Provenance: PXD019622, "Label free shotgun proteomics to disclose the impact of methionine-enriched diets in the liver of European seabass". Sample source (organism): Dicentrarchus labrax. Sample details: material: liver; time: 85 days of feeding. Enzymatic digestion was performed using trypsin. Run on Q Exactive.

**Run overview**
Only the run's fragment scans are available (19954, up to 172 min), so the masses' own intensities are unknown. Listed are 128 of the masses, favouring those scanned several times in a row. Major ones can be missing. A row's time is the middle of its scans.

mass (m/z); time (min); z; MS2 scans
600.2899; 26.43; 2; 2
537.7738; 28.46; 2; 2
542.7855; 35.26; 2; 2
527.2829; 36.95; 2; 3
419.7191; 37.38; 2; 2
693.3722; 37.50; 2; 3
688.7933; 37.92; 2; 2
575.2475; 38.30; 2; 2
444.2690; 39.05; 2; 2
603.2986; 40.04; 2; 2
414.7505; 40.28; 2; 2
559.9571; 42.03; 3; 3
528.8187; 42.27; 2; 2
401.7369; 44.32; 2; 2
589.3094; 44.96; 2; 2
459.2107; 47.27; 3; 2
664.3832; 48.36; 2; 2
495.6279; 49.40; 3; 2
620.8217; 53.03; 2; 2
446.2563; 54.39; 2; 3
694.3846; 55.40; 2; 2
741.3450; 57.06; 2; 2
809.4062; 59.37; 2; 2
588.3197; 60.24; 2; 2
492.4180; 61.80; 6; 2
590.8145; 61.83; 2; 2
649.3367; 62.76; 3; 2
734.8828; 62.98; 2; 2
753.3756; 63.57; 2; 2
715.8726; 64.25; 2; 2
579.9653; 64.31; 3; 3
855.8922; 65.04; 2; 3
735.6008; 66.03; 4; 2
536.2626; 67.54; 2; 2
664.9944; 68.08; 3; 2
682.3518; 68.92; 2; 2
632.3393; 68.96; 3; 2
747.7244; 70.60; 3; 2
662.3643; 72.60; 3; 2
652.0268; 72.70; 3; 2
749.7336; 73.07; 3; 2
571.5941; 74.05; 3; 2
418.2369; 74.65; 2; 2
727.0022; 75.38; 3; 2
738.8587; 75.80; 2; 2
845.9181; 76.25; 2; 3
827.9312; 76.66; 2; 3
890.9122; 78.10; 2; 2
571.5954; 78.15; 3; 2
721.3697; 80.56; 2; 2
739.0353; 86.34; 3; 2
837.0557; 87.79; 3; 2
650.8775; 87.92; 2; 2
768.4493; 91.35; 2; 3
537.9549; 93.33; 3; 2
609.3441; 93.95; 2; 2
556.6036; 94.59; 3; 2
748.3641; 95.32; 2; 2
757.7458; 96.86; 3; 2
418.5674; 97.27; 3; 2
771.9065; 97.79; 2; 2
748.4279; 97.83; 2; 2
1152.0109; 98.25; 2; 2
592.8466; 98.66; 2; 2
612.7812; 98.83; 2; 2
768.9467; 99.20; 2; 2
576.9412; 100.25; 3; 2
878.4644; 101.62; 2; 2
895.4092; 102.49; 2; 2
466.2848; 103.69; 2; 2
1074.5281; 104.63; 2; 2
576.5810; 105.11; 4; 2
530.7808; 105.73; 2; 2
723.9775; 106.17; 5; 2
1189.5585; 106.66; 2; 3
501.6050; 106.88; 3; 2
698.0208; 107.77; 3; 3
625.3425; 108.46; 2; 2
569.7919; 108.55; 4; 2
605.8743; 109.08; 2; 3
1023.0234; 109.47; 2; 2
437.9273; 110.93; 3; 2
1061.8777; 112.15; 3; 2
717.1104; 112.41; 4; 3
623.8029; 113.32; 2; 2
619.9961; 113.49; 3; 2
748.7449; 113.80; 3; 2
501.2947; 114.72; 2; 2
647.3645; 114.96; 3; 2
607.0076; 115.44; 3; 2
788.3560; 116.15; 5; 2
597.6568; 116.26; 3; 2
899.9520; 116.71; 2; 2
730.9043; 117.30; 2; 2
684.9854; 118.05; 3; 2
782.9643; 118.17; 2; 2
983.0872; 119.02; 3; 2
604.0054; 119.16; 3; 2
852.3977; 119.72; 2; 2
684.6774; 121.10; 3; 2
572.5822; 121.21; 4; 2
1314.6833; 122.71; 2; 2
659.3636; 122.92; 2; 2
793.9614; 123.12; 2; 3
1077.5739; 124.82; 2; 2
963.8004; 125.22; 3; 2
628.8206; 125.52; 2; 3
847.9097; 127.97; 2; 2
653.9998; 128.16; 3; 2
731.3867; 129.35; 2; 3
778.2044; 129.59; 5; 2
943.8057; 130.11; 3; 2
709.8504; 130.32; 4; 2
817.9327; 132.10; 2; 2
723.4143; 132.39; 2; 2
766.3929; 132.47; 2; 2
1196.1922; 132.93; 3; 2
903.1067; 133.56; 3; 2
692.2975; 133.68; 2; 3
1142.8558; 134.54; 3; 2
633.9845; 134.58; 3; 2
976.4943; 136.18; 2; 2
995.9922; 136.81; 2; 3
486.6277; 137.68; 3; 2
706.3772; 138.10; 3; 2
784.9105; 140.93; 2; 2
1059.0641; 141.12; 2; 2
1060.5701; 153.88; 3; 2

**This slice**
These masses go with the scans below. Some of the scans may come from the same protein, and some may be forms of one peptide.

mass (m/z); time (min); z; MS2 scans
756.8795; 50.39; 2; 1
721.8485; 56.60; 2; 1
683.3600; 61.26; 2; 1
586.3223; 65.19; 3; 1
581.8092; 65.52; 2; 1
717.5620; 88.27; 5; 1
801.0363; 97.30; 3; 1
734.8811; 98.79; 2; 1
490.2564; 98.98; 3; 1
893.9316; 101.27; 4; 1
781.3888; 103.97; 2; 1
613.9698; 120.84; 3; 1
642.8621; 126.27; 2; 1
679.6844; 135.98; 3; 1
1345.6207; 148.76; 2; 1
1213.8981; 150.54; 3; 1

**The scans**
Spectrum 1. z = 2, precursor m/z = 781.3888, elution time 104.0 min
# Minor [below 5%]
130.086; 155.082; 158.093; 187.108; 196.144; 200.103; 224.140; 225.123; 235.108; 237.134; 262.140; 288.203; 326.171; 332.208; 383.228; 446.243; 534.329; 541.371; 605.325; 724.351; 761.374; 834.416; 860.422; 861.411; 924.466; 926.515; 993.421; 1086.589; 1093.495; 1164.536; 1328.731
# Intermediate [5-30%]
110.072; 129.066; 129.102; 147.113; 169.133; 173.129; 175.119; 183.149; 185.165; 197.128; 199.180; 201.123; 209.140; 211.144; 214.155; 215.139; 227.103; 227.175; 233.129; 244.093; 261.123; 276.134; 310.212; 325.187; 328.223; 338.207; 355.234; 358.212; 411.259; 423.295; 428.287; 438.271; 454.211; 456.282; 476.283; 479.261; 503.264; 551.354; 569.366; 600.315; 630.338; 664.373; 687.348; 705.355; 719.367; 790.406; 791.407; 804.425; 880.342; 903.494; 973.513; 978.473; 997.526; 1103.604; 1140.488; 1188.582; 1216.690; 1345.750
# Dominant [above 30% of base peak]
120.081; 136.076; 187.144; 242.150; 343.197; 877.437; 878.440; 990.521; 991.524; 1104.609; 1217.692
Fragment ions: 120.081 [Imm-F], 129.102 [y(1)-H2O], 130.086 [y(1)-NH3], 136.076 [Imm-Y], 147.113 [y(1)], 183.149 [a(2)], 211.144 [b(2)], 262.140 [y(2)], 724.351 [y(6)], 924.466 [y(8)], 1188.582 [y(10)]
Best match: IPYTYSISFVEDK
Match probability: 90%
Protein: Transmembrane 9 superfamily member (tm9sf2, A0A8C4IDL5)

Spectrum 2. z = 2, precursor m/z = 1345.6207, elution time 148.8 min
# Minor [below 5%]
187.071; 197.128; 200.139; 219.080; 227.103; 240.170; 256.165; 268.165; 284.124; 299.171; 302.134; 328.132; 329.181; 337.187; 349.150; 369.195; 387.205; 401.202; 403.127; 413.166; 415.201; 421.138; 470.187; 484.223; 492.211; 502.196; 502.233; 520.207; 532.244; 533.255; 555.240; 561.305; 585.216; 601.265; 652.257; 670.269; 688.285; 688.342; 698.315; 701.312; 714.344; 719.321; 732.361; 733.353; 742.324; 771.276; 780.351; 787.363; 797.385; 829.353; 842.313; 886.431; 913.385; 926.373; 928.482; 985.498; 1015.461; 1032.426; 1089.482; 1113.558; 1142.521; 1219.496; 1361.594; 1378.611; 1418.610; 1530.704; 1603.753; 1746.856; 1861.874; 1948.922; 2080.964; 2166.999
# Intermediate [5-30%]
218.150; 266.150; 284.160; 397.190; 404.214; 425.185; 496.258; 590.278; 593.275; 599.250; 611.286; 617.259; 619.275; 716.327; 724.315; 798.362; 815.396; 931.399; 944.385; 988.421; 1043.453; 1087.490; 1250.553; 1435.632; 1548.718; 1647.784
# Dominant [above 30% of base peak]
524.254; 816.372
Fragment ions: none
Best match: no reliable match

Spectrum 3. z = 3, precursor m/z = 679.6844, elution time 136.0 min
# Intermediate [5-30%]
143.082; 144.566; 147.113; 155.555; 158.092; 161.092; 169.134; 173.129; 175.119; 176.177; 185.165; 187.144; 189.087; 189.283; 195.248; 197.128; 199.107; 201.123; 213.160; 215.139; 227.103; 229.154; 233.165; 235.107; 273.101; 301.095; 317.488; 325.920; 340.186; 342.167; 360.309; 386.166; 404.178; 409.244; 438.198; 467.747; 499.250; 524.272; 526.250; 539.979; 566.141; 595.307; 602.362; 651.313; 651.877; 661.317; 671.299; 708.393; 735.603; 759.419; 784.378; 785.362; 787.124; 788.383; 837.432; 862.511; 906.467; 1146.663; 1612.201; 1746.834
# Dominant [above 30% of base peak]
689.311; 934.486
Fragment ions: 147.113 [y(1)], 161.092 [a(2)], 173.129 [internal-SI-CO], 187.144 [internal-TL-CO], 189.087 [b(2)], 197.128 [internal-TL-H2O], 199.107 [internal-PE-CO], 201.123 [internal-SI], 215.139 [internal-TL], 227.103 [internal-PE], 229.154 [y(2)-NH3], 340.186 [internal-IPE], 386.166 [b(4)-H2O], 404.178 [b(4)], 409.244 [y(3)], 467.747 [y(8)^2], 499.250 [b(5)-H2O], 524.272 [y(4)], 526.250 [internal-PELAD], 595.307 [y(5)], 661.317 [a(7)], 671.299 [b(7)-H2O], 689.311 [b(7)], 708.393 [y(6)], 784.378 [b(8)-H2O], 785.362 [b(8)-NH3], 837.432 [y(7)], 934.486 [y(8)]
Best match: TSNTLGDITSIPELADYVK
Match probability: 99%
Protein: PH domain-containing protein (fermt2, A0A8C4EDD3)

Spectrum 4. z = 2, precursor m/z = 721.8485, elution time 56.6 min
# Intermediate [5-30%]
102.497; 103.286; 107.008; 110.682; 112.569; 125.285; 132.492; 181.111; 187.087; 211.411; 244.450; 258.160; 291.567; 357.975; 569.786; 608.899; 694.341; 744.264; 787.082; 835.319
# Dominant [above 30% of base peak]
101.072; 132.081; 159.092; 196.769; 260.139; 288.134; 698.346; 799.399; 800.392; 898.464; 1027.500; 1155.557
Fragment ions: 101.072 [Imm-Q], 159.092 [Imm-W], 260.139 [a(2)], 288.134 [b(2)], 698.346 [y(6)], 799.399 [y(7)], 898.464 [y(8)], 1027.500 [y(9)], 1155.557 [y(10)]
Best match: TWQEVTTSTAYR
Match probability: 90%
Protein: Tumor protein D52 (tpd52, A0A8C4HPR2)

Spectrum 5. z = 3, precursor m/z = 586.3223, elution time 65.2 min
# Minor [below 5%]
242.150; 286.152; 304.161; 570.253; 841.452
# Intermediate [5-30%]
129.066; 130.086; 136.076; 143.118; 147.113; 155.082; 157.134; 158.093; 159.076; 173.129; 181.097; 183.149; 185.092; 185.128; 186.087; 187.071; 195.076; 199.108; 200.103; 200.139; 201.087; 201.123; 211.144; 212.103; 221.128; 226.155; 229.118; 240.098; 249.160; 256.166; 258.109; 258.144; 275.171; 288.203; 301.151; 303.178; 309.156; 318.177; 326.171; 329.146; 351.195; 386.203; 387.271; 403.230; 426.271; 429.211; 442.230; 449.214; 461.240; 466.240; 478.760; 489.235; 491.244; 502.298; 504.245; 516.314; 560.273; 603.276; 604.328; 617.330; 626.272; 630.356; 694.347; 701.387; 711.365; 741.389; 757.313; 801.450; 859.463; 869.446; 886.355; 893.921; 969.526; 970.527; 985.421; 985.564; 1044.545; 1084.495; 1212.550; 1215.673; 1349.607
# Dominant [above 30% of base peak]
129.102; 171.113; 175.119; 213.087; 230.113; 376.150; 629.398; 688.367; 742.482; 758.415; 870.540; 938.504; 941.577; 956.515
Fragment ions: 136.076 [Imm-Y], 157.134 [a(2)], 158.093 [y(1)-NH3], 175.119 [y(1)], 185.128 [b(2)], 288.203 [y(2)], 376.150 [internal-PDY], 387.271 [y(3)], 478.760 [y(8)^2], 489.235 [internal-PDYI], 502.298 [y(4)], 504.245 [internal-KPDY], 570.253 [internal-PTQQD], 630.356 [y(5)], 688.367 [b(6)], 741.389 [y(6)-NH3], 758.415 [y(6)], 801.450 [b(7)], 841.452 [y(7)-H2O], 859.463 [y(7)], 938.504 [y(8)-H2O], 956.515 [y(8)]
Best match: IAKPDYIPTQQDVLR
Match probability: 99%
Protein: Guanine nucleotide-binding protein G(i) subunit alpha-2 (LOC127371272, A0A8C4FFE8)
Another precursor seems to contribute: LGEAALLQGHHQVVEMC(+57.02)YQR/4 at m/z 585.54, with 171.113 [b(2)], 303.178 [y(2)], 442.230 [b(5)], 466.240 [y(3)], 626.272 [y(4)], 757.313 [y(5)], 886.355 [y(6)], 985.421 [y(7)], 1084.495 [y(8)], 1212.550 [y(9)], 1349.607 [y(10)]

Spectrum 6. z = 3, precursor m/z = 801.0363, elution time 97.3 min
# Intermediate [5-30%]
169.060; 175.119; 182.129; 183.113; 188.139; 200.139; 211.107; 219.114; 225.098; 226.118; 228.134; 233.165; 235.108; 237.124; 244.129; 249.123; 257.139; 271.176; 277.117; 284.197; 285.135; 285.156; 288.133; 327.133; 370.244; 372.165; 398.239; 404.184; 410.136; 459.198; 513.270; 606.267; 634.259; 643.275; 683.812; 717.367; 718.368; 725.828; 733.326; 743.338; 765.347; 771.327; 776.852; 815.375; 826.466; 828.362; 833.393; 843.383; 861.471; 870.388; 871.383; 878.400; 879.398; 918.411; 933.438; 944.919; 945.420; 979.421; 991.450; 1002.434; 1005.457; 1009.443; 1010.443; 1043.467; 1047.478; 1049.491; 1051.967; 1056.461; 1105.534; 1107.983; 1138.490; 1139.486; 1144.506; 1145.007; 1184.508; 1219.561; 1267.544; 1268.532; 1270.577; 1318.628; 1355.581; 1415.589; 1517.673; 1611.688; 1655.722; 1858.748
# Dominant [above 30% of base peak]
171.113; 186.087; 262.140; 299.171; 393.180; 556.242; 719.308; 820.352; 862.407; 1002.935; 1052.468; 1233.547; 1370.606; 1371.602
Fragment ions: 171.113 [b(2)], 186.087 [internal-GQ], 200.139 [internal-QV-CO], 225.098 [internal-SH], 228.134 [internal-QV], 235.108 [internal-FS], 244.129 [y(2)-H2O], 257.139 [internal-HF-CO], 262.140 [y(2)], 271.176 [a(3)], 285.135 [internal-HF], 285.156 [internal-GQV], 299.171 [b(3)], 327.133 [internal-YY], 370.244 [a(4)], 372.165 [internal-FSH], 393.180 [y(3)], 398.239 [b(4)], 410.136 [internal-YMD], 513.270 [b(5)], 556.242 [y(4)], 719.308 [y(5)], 725.828 [b(13)-H2O^2], 820.352 [y(6)], 833.393 [b(15)-NH3^2], 871.383 [y(14)^2], 933.438 [y(7)], 944.919 [y(15)^2], 945.420 [y(15)^2 M+1], 1002.434 [y(16)^2], 1002.935 [y(16)^2 M+1], 1047.478 [y(8)], 1051.967 [y(17)^2], 1052.468 [y(17)^2 M+1], 1144.506 [y(19)^2], 1145.007 [y(19)^2 M+1], 1233.547 [y(10)], 1370.606 [y(11)], 1371.602 [y(11) M+1], 1517.673 [y(12)]
Best match: LGQVDFSHFHGENLTYYMDK
Match probability: 99%
Protein: Retinol dehydrogenase 11 (All-trans/9-cis/11-cis) (RDH11, E6ZG24)
Another precursor seems to contribute: AVLVDLEPGTMDSVR/2 at m/z 801.42, with 175.119 [y(1)], 284.197 [b(3)], 862.407 [y(8)], 991.450 [y(9)], 1219.561 [y(11)], 1318.628 [y(12)]

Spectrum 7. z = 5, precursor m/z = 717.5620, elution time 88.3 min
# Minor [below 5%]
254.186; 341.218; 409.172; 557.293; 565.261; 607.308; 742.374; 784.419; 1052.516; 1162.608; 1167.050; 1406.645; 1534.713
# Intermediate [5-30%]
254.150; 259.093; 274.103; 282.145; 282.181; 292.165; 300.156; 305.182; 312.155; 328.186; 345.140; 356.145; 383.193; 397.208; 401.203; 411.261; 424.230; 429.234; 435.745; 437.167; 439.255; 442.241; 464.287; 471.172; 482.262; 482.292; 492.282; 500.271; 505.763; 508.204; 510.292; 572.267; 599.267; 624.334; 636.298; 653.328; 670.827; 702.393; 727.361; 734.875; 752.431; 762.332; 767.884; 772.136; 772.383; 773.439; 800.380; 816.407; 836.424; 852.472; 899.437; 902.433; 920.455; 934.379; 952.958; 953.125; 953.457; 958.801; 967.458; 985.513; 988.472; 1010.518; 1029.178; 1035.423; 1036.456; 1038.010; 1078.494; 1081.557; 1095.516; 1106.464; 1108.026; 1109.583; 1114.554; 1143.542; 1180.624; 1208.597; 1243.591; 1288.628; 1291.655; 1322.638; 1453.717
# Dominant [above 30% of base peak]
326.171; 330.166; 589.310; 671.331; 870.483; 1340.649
Fragment ions: 259.093 [internal-EE], 274.103 [internal-TGD], 282.145 [internal-EVA-H2O], 282.181 [internal-API], 292.165 [internal-YK], 300.156 [internal-EVA], 305.182 [y(3)], 312.155 [b(3)-H2O], 326.171 [internal-PID], 328.186 [internal-VEV], 330.166 [b(3)], 345.140 [internal-ATGD], 356.145 [internal-PEE], 397.208 [internal-EVAP], 401.203 [internal-EVAT], 424.230 [y(4)-H2O], 429.234 [b(4)], 435.745 [y(8)^2], 437.167 [internal-TGDY], 439.255 [internal-PIDI], 442.241 [y(4)], 471.172 [internal-PEED], 482.262 [b(5)-H2O], 500.271 [b(5)], 510.292 [internal-PIDIA], 589.310 [y(5)], 624.334 [internal-PIDIAN], 670.827 [y(12)^2], 671.331 [y(12)^2 M+1], 702.393 [y(6)], 734.875 [y(13)^2], 816.407 [y(14)^2], 852.472 [y(8)-H2O], 870.483 [y(8)], 902.433 [y(16)^2], 920.455 [y(25)^3], 952.958 [y(17)^2], 953.457 [y(17)^2 M+1], 958.801 [y(26)^3], 985.513 [y(9)], 988.472 [y(18)^2], 1038.010 [y(19)^2], 1052.516 [y(29)^3], 1114.554 [y(10)], 1167.050 [y(21)^2], 1243.591 [y(11)], 1322.638 [y(12)-H2O], 1340.649 [y(12)]
Best match: TVEVAPIDIANKEEVATGDYKPEEDPALFHSAK
Match probability: 99%
Protein: Phosphatidylinositol transfer protein beta isoform (pitpnb, A0A8P4G550)
Another precursor seems to contribute: AGVIQMEMTLTNK/2 at m/z 718.37, with 341.218 [b(4)], 836.424 [y(7)], 967.458 [y(8)], 1095.516 [y(9)], 1208.597 [y(10)]

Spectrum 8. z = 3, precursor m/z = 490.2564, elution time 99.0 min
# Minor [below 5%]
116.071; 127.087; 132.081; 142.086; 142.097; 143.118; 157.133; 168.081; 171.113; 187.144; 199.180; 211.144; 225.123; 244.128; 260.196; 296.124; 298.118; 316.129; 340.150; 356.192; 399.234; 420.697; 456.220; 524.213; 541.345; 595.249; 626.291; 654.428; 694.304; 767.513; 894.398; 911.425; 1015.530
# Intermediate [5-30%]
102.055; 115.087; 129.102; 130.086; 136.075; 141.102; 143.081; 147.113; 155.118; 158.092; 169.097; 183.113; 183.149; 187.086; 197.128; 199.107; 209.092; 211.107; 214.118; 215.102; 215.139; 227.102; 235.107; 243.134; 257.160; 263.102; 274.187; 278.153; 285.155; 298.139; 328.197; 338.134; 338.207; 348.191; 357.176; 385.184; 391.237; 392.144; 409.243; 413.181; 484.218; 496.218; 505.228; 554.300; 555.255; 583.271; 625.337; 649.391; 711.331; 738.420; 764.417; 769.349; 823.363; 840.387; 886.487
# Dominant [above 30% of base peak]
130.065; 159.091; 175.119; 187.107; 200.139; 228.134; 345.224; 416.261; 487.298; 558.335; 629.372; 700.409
Fragment ions: 102.055 [Imm-E], 115.087 [internal-AA-CO], 143.081 [internal-AA], 143.118 [internal-AV-CO], 158.092 [y(1)-NH3], 159.091 [Imm-W], 171.113 [internal-AV], 175.119 [y(1)], 199.107 [internal-EP-CO], 200.139 [a(2)], 209.092 [internal-EP-H2O], 211.107 [b(2)-NH3], 214.118 [internal-AAA], 227.102 [internal-EP], 228.134 [b(2)], 257.160 [y(2)-NH3], 274.187 [y(2)], 285.155 [internal-AAAA], 298.118 [internal-EW-H2O], 316.129 [internal-EW], 328.197 [y(3)-NH3], 340.150 [b(3)-NH3], 345.224 [y(3)], 357.176 [b(3)], 399.234 [y(4)-NH3], 413.181 [internal-PEW], 416.261 [y(4)], 484.218 [internal-PEWA], 487.298 [y(5)], 555.255 [internal-PEWAA], 558.335 [y(6)], 583.271 [b(5)], 626.291 [internal-PEWAAA], 629.372 [y(7)], 700.409 [y(8)], 769.349 [b(6)], 823.363 [b(7)-NH3], 840.387 [b(7)], 886.487 [y(9)], 894.398 [b(8)-NH3], 911.425 [b(8)], 1015.530 [y(10)]
Best match: NLEPEWAAAAAAVR
Match probability: 99%
Protein: Protein disulfide-isomerase A6 (pdia6, A0A8P4GEN7)
Another precursor seems to contribute: ELLAYIMK/2 at m/z 490.78, with 147.113 [y(1)], 243.134 [b(2)], 278.153 [y(2)], 391.237 [y(3)], 554.300 [y(4)], 625.337 [y(5)], 738.420 [y(6)]

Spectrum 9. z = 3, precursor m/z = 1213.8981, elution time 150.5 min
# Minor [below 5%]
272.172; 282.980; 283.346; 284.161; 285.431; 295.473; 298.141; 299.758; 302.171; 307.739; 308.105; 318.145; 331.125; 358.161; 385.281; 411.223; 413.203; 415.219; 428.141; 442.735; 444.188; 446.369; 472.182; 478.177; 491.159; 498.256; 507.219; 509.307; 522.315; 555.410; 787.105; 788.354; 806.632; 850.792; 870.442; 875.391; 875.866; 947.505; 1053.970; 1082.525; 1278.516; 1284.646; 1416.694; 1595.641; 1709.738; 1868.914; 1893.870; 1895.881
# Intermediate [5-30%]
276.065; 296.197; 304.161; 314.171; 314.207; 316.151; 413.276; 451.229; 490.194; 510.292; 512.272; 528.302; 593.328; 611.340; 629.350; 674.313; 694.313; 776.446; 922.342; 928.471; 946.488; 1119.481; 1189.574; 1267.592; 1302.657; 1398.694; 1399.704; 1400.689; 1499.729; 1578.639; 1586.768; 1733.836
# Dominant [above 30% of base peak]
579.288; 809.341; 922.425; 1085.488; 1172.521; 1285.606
Fragment ions: 276.065 [internal-DC(+57.02)], 284.161 [internal-STI-H2O], 296.197 [b(3)-H2O], 298.141 [internal-VDT-H2O], 302.171 [internal-STI], 304.161 [y(2)], 308.105 [internal-C(+57.02)F], 314.171 [internal-VVD], 314.207 [b(3)], 316.151 [internal-VDT], 318.145 [internal-PGY], 331.125 [internal-SQD], 385.281 [a(4)], 413.203 [internal-VDTP], 413.276 [b(4)], 415.219 [internal-TVVD], 451.229 [y(3)], 490.194 [internal-PGYGD], 510.292 [b(5)-H2O], 528.302 [b(5)], 579.288 [y(4)], 611.340 [b(6)-H2O], 629.350 [b(6)], 694.313 [y(5)], 809.341 [y(6)], 922.425 [y(7)], 928.471 [b(9)-H2O], 946.488 [b(9)], 1085.488 [y(8)], 1172.521 [y(9)], 1189.574 [b(12)], 1267.592 [y(10)-H2O], 1284.646 [b(13)-H2O], 1285.606 [y(10)], 1302.657 [b(13)], 1398.694 [y(11)], 1399.704 [y(11) M+1], 1416.694 [b(14)], 1499.729 [y(12)], 1586.768 [y(13)], 1733.836 [y(14)], 1893.870 [y(15)]
Best match: LTVVDTPGYGDAINSQDC(+57.02)FSTIISYIDDQFER
Match probability: 99%
Protein: Septin (septin2, A0A8C4DQM8)

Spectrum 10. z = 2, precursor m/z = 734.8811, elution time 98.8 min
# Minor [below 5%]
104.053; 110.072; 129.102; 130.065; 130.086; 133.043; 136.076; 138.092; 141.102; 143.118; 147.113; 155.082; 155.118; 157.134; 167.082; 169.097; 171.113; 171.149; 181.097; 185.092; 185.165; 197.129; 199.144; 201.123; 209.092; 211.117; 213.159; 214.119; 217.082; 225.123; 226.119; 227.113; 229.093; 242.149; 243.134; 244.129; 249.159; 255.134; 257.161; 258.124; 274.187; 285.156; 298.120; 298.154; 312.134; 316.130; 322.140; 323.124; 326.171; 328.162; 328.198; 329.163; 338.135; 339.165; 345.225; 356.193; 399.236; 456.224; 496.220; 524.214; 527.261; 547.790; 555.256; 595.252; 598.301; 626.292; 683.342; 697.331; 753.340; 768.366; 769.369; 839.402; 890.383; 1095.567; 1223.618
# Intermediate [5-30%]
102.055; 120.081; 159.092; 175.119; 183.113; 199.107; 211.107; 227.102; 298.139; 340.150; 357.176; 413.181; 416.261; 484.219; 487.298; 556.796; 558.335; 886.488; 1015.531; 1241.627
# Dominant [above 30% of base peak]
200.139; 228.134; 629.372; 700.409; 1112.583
The same neutral mass as scan 8, in a different charge state and at about the same time. The peaks in common include scan 8's y(3), y(4), y(5), y(6), y(7), y(8), y(9) and y(10).
Fragment ions: 102.055 [Imm-E], 143.118 [internal-AV-CO], 159.092 [Imm-W], 171.113 [internal-AV], 175.119 [y(1)], 199.107 [internal-EP-CO], 200.139 [a(2)], 209.092 [internal-EP-H2O], 211.107 [b(2)-NH3], 214.119 [internal-AAA], 225.123 [internal-LE-H2O], 227.102 [internal-EP], 228.134 [b(2)], 242.149 [internal-AAV], 243.134 [internal-LE], 257.161 [y(2)-NH3], 258.124 [internal-WA], 274.187 [y(2)], 285.156 [internal-AAAA], 298.120 [internal-EW-H2O], 316.130 [internal-EW], 328.198 [y(3)-NH3], 329.163 [internal-WAA], 339.165 [b(3)-H2O], 340.150 [b(3)-NH3], 345.225 [y(3)], 357.176 [b(3)], 399.236 [y(4)-NH3], 413.181 [internal-PEW], 416.261 [y(4)], 484.219 [internal-PEWA], 487.298 [y(5)], 547.790 [y(11)-H2O^2], 555.256 [internal-PEWAA], 556.796 [y(11)^2], 558.335 [y(6)], 626.292 [internal-PEWAAA], 629.372 [y(7)], 700.409 [y(8)], 886.488 [y(9)], 1015.531 [y(10)], 1095.567 [y(11)-NH3], 1112.583 [y(11)], 1223.618 [y(12)-H2O], 1241.627 [y(12)]
Best match: NLEPEWAAAAAAVR
Match probability: 99%
Protein: Protein disulfide-isomerase A6 (pdia6, A0A8P4GEN7)

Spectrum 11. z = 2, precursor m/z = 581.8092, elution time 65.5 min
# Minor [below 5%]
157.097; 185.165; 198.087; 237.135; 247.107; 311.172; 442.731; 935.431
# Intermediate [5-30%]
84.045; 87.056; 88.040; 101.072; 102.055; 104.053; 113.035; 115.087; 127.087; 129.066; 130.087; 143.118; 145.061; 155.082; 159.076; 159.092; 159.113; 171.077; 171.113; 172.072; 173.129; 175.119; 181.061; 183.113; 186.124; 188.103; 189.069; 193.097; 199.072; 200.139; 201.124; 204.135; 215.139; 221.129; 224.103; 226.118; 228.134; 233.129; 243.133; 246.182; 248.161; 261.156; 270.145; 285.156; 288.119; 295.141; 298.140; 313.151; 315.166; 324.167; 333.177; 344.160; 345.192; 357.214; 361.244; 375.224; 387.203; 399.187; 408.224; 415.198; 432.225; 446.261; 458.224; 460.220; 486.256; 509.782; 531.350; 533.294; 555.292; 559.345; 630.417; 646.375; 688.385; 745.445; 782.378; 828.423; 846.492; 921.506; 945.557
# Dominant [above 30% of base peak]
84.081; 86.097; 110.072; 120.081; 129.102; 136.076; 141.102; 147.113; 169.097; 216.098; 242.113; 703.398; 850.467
Fragment ions: 84.045 [Imm-E-H2O], 84.081 [Imm-K-NH3], 86.097 [Imm-L/I], 102.055 [Imm-E], 120.081 [Imm-F], 129.102 [y(1)-H2O], 130.087 [y(1)-NH3], 145.061 [b(2)], 147.113 [y(1)], 224.103 [b(3)-H2O], 226.118 [internal-GPA], 242.113 [b(3)], 246.182 [y(2)], 285.156 [a(4)], 288.119 [internal-SAE], 295.141 [b(4)-H2O], 313.151 [b(4)], 357.214 [y(3)-H2O], 375.224 [y(3)], 432.225 [a(5)], 446.261 [y(4)], 460.220 [b(5)], 509.782 [y(10)^2], 533.294 [y(5)], 646.375 [y(6)], 703.398 [y(7)], 850.467 [y(8)], 921.506 [y(9)]
Best match: SGPAFGLSAEVK
Match probability: 99%
Protein: Calponin (cnn1b, A0A8C4ELC0)
Another precursor seems to contribute: TNVTDVGILTK/2 at m/z 580.83, with 216.098 [b(2)], 248.161 [y(2)], 315.166 [b(3)], 361.244 [y(3)], 531.350 [y(5)], 630.417 [y(6)], 745.445 [y(7)], 846.492 [y(8)], 945.557 [y(9)]

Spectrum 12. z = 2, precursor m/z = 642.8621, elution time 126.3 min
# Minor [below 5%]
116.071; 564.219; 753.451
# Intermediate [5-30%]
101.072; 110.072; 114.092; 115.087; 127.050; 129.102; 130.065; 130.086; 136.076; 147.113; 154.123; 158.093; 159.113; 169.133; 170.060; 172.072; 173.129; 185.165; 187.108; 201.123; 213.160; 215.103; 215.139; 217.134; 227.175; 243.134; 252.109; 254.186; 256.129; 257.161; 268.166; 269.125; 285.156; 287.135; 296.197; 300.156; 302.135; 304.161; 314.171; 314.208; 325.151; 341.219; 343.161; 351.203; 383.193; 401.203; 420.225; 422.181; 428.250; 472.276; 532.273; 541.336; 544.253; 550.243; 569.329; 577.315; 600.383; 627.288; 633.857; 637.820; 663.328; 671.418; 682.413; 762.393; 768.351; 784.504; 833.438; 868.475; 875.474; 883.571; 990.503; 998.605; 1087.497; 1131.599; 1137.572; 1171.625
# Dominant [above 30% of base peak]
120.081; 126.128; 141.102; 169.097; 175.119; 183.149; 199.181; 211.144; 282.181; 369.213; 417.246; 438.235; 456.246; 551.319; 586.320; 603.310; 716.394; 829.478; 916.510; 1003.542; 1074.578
Fragment ions: 158.093 [y(1)-NH3], 175.119 [y(1)], 199.181 [a(2)], 227.175 [b(2)], 287.135 [y(2)-NH3], 300.156 [internal-VAE], 304.161 [y(2)], 314.171 [internal-AEL], 314.208 [a(3)], 343.161 [internal-LDN], 417.246 [y(3)], 428.250 [a(4)], 438.235 [b(4)-H2O], 456.246 [b(4)], 541.336 [a(5)], 551.319 [b(5)-H2O], 569.329 [b(5)], 577.315 [y(10)-H2O^2], 586.320 [y(10)^2], 633.857 [precursor-H2O^2], 716.394 [y(6)], 829.478 [y(7)], 868.475 [b(8)], 1171.625 [y(10)]
Best match: LLDNLVAELQ(+0.98)R
Match probability: 98%
Protein: Signal transducer and activator of transcription (LOC127373061, A0A8P4KMN0)

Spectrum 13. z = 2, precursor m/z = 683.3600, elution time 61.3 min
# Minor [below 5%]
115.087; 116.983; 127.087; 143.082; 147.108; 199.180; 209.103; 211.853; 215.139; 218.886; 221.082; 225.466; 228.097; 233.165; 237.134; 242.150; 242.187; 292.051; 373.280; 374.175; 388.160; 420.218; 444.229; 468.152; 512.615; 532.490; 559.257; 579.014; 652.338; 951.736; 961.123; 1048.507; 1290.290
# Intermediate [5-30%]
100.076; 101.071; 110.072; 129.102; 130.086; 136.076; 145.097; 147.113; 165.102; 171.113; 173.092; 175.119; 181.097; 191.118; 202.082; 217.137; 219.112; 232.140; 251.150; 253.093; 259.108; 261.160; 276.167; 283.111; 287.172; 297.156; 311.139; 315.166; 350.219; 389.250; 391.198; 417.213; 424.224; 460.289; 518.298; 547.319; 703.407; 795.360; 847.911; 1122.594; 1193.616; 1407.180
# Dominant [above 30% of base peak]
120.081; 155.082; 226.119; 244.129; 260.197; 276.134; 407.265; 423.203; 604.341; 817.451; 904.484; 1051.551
Fragment ions: 115.087 [internal-AA-CO], 120.081 [Imm-F], 143.082 [internal-AA], 145.097 [a(2)], 155.082 [b(2)-H2O], 173.092 [b(2)], 175.119 [y(1)], 191.118 [internal-AF-CO], 202.082 [internal-SN], 215.139 [internal-IT], 219.112 [internal-AF], 226.119 [b(3)-H2O], 244.129 [b(3)], 276.167 [y(2)], 287.172 [a(4)], 297.156 [b(4)-H2O], 315.166 [b(4)], 389.250 [y(3)], 391.198 [internal-TAAF], 444.229 [b(5)-H2O], 460.289 [y(4)], 547.319 [y(5)], 604.341 [y(6)], 703.407 [y(7)], 817.451 [y(8)], 904.484 [y(9)], 1051.551 [y(10)], 1122.594 [y(11)], 1193.616 [y(12)]
Best match: ATAAFSNVGSAITR
Match probability: 99%
Protein: Tumor protein D52 (tpd52, A0A8C4HPR2)

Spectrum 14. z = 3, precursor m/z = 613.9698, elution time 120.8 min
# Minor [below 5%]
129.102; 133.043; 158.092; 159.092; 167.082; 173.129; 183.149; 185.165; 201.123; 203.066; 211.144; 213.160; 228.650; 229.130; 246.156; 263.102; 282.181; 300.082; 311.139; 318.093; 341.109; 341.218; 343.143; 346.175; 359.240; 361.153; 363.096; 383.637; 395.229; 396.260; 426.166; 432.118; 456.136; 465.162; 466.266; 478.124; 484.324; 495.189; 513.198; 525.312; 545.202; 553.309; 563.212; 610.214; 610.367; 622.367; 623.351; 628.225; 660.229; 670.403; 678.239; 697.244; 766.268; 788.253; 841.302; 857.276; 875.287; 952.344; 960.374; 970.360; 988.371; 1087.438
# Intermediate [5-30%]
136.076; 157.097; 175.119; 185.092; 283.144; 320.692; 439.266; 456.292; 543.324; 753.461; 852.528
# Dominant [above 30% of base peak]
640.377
Fragment ions: 133.043 [Imm-C(cam)], 136.076 [Imm-Y], 157.097 [internal-PS-CO], 158.092 [y(1)-NH3], 167.082 [internal-PS-H2O], 173.129 [internal-SL-CO], 175.119 [y(1)], 183.149 [internal-LP-CO], 185.092 [internal-PS], 185.165 [internal-LV-CO], 201.123 [internal-SL], 203.066 [internal-DS], 211.144 [internal-LP], 213.160 [internal-LV], 228.650 [y(4)^2], 229.130 [y(2)-NH3], 246.156 [y(2)], 263.102 [internal-FD], 282.181 [internal-PLA], 283.144 [a(2)], 300.082 [internal-DSD-H2O], 311.139 [b(2)], 318.093 [internal-DSD], 320.692 [y(6)^2], 343.143 [internal-C(+57.02)SL-H2O], 359.240 [y(3)], 361.153 [internal-C(+57.02)SL], 363.096 [internal-SDC(+57.02)], 395.229 [internal-LPSP], 426.166 [b(3)], 439.266 [y(4)-NH3], 456.292 [y(4)], 465.162 [internal-FDSD], 466.266 [internal-PSPLA], 478.124 [internal-DSDC(+57.02)], 495.189 [b(4)-H2O], 513.198 [b(4)], 525.312 [y(5)-H2O], 543.324 [y(5)], 610.214 [b(5)-H2O], 622.367 [y(6)-H2O], 623.351 [y(6)-NH3], 628.225 [b(5)], 640.377 [y(6)], 753.461 [y(7)], 788.253 [b(6)], 852.528 [y(8)], 857.276 [b(7)-H2O], 875.287 [b(7)], 960.374 [a(8)], 970.360 [b(8)-H2O], 988.371 [b(8)], 1087.438 [b(9)]
Best match: YFDSDC(+57.02)SLVLPSPLAR
Match probability: 99%
Protein: Retinol dehydrogenase 11 (All-trans/9-cis/11-cis) (RDH11, E6ZG24)

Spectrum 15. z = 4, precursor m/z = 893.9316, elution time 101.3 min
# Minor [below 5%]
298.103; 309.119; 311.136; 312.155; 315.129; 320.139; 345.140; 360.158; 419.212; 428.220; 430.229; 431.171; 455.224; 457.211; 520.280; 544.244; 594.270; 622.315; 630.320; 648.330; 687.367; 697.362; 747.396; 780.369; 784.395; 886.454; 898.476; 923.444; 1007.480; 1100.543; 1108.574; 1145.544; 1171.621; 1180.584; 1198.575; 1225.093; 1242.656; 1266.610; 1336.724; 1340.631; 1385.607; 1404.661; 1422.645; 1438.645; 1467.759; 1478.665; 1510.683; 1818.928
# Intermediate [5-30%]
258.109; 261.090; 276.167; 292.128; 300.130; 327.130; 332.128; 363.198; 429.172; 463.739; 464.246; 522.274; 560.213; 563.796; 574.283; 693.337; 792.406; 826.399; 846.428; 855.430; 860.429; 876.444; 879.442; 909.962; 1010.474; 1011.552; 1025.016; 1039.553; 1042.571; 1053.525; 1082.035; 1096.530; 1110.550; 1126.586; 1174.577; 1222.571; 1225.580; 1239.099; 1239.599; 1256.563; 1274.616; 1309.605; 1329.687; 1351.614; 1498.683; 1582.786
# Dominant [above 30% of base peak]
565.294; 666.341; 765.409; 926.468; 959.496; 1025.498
Fragment ions: 258.109 [internal-QE], 261.090 [internal-ME], 276.167 [y(2)], 300.130 [internal-GGGQ], 315.129 [internal-GQE], 332.128 [internal-EAM], 360.158 [internal-IMD], 363.198 [y(3)], 419.212 [b(8)-H2O^2], 428.220 [b(8)^2], 455.224 [b(9)-NH3^2], 457.211 [internal-PIMD], 463.739 [b(9)^2], 464.246 [y(4)], 520.280 [b(10)^2], 563.796 [b(11)^2], 565.294 [y(5)], 594.270 [internal-PIMDH], 648.330 [y(6)-H2O], 666.341 [y(6)], 693.337 [internal-PIMDHV], 697.362 [b(6)], 747.396 [y(7)-H2O], 765.409 [y(7)], 784.395 [b(7)], 826.399 [b(24)^3], 855.430 [b(8)], 860.429 [b(16)^2], 876.444 [y(8)-H2O], 898.476 [a(9)], 909.962 [b(17)^2], 926.468 [b(9)], 959.496 [b(18)^2], 1007.480 [y(9)-H2O], 1011.552 [a(10)], 1025.016 [b(19)^2], 1025.498 [y(9)], 1039.553 [b(10)], 1053.525 [b(20)^2], 1082.035 [b(21)^2], 1096.530 [y(10)], 1108.574 [b(11)-H2O], 1110.550 [b(22)^2], 1126.586 [b(11)], 1174.577 [b(23)^2], 1225.580 [y(11)], 1239.099 [b(24)^2], 1239.599 [b(24)^2 M+1], 1274.616 [b(25)^2], 1336.724 [b(13)], 1404.661 [b(27)^2], 1467.759 [b(14)], 1582.786 [b(15)], 1818.928 [b(17)]
Best match: TERPVNSAAISPIMDHVVMGGGQEAMEVTTTSTR
Match probability: 99%
Protein: Serine-threonine kinase receptor-associated protein (A0A8C4NTU9)
Another precursor seems to contribute: ESQISAEIELLPTNDK/2 at m/z 893.96, with 345.140 [b(3)], 574.283 [y(5)], 687.367 [y(6)], 1042.571 [y(9)], 1100.543 [b(10)], 1171.621 [y(10)], 1242.656 [y(11)], 1329.687 [y(12)]

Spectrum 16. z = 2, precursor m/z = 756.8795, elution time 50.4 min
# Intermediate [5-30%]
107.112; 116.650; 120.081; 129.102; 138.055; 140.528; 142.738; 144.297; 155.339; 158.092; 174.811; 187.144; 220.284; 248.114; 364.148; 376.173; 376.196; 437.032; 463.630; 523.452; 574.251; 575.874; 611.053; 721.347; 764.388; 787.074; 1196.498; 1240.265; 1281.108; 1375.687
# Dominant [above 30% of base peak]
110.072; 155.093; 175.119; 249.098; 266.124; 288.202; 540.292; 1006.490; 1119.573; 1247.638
Fragment ions: 110.072 [Imm-H], 120.081 [Imm-F], 158.092 [y(1)-NH3], 175.119 [y(1)], 248.114 [b(2)-H2O], 249.098 [b(2)-NH3], 266.124 [b(2)], 288.202 [y(2)], 376.173 [b(3)-H2O], 764.388 [y(6)], 1006.490 [y(8)], 1119.573 [y(9)], 1247.638 [y(10)], 1375.687 [y(11)]
Best match: HQQINQAFEELR
Match probability: 99%
Protein: Signal transducer and activator of transcription (LOC127373061, A0A8P4KMN0)

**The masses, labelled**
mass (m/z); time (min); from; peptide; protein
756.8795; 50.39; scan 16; HQQINQAFEELR; Signal transducer and activator of transcription (A0A8P4KMN0)
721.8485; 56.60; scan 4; TWQEVTTSTAYR; tpd52
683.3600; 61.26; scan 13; ATAAFSNVGSAITR; tpd52
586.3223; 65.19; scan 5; IAKPDYIPTQQDVLR; Guanine nucleotide-binding protein G(i) subunit alpha-2 (A0A8C4FFE8)
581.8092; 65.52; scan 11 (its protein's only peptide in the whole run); SGPAFGLSAEVK; cnn1b (rests on one peptide)
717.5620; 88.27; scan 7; TVEVAPIDIANKEEVATGDYKPEEDPALFHSAK; pitpnb
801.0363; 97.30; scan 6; LGQVDFSHFHGENLTYYMDK; RDH11
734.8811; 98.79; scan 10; NLEPEWAAAAAAVR; pdia6
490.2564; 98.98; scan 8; NLEPEWAAAAAAVR; pdia6
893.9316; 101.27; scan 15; TERPVNSAAISPIMDHVVMGGGQEAMEVTTTSTR; Serine-threonine kinase receptor-associated protein (A0A8C4NTU9)
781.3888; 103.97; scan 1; IPYTYSISFVEDK; tm9sf2
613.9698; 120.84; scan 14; YFDSDC(+57.02)SLVLPSPLAR; RDH11
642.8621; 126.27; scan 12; LLDNLVAELQ(+0.98)R; Signal transducer and activator of transcription (A0A8P4KMN0)
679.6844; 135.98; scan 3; TSNTLGDITSIPELADYVK; fermt2
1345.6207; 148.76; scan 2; no label; -
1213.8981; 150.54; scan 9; LTVVDTPGYGDAINSQDC(+57.02)FSTIISYIDDQFER; septin2

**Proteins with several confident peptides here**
- Scans 4 and 13: 2 peptides of Tumor protein D52 (tpd52, A0A8C4HPR2). These scans cover residues 125-136 and 149-162 of its 238 residues.
- Scans 6 and 14: 2 peptides of Retinol dehydrogenase 11 (All-trans/9-cis/11-cis) (RDH11, E6ZG24). These scans cover residues 183-202 and 287-302 of its 321 residues.
- Scans 12 and 16: 2 peptides of Signal transducer and activator of transcription (LOC127373061, A0A8P4KMN0). These scans cover residues 60-70 and 144-155 of its 794 residues.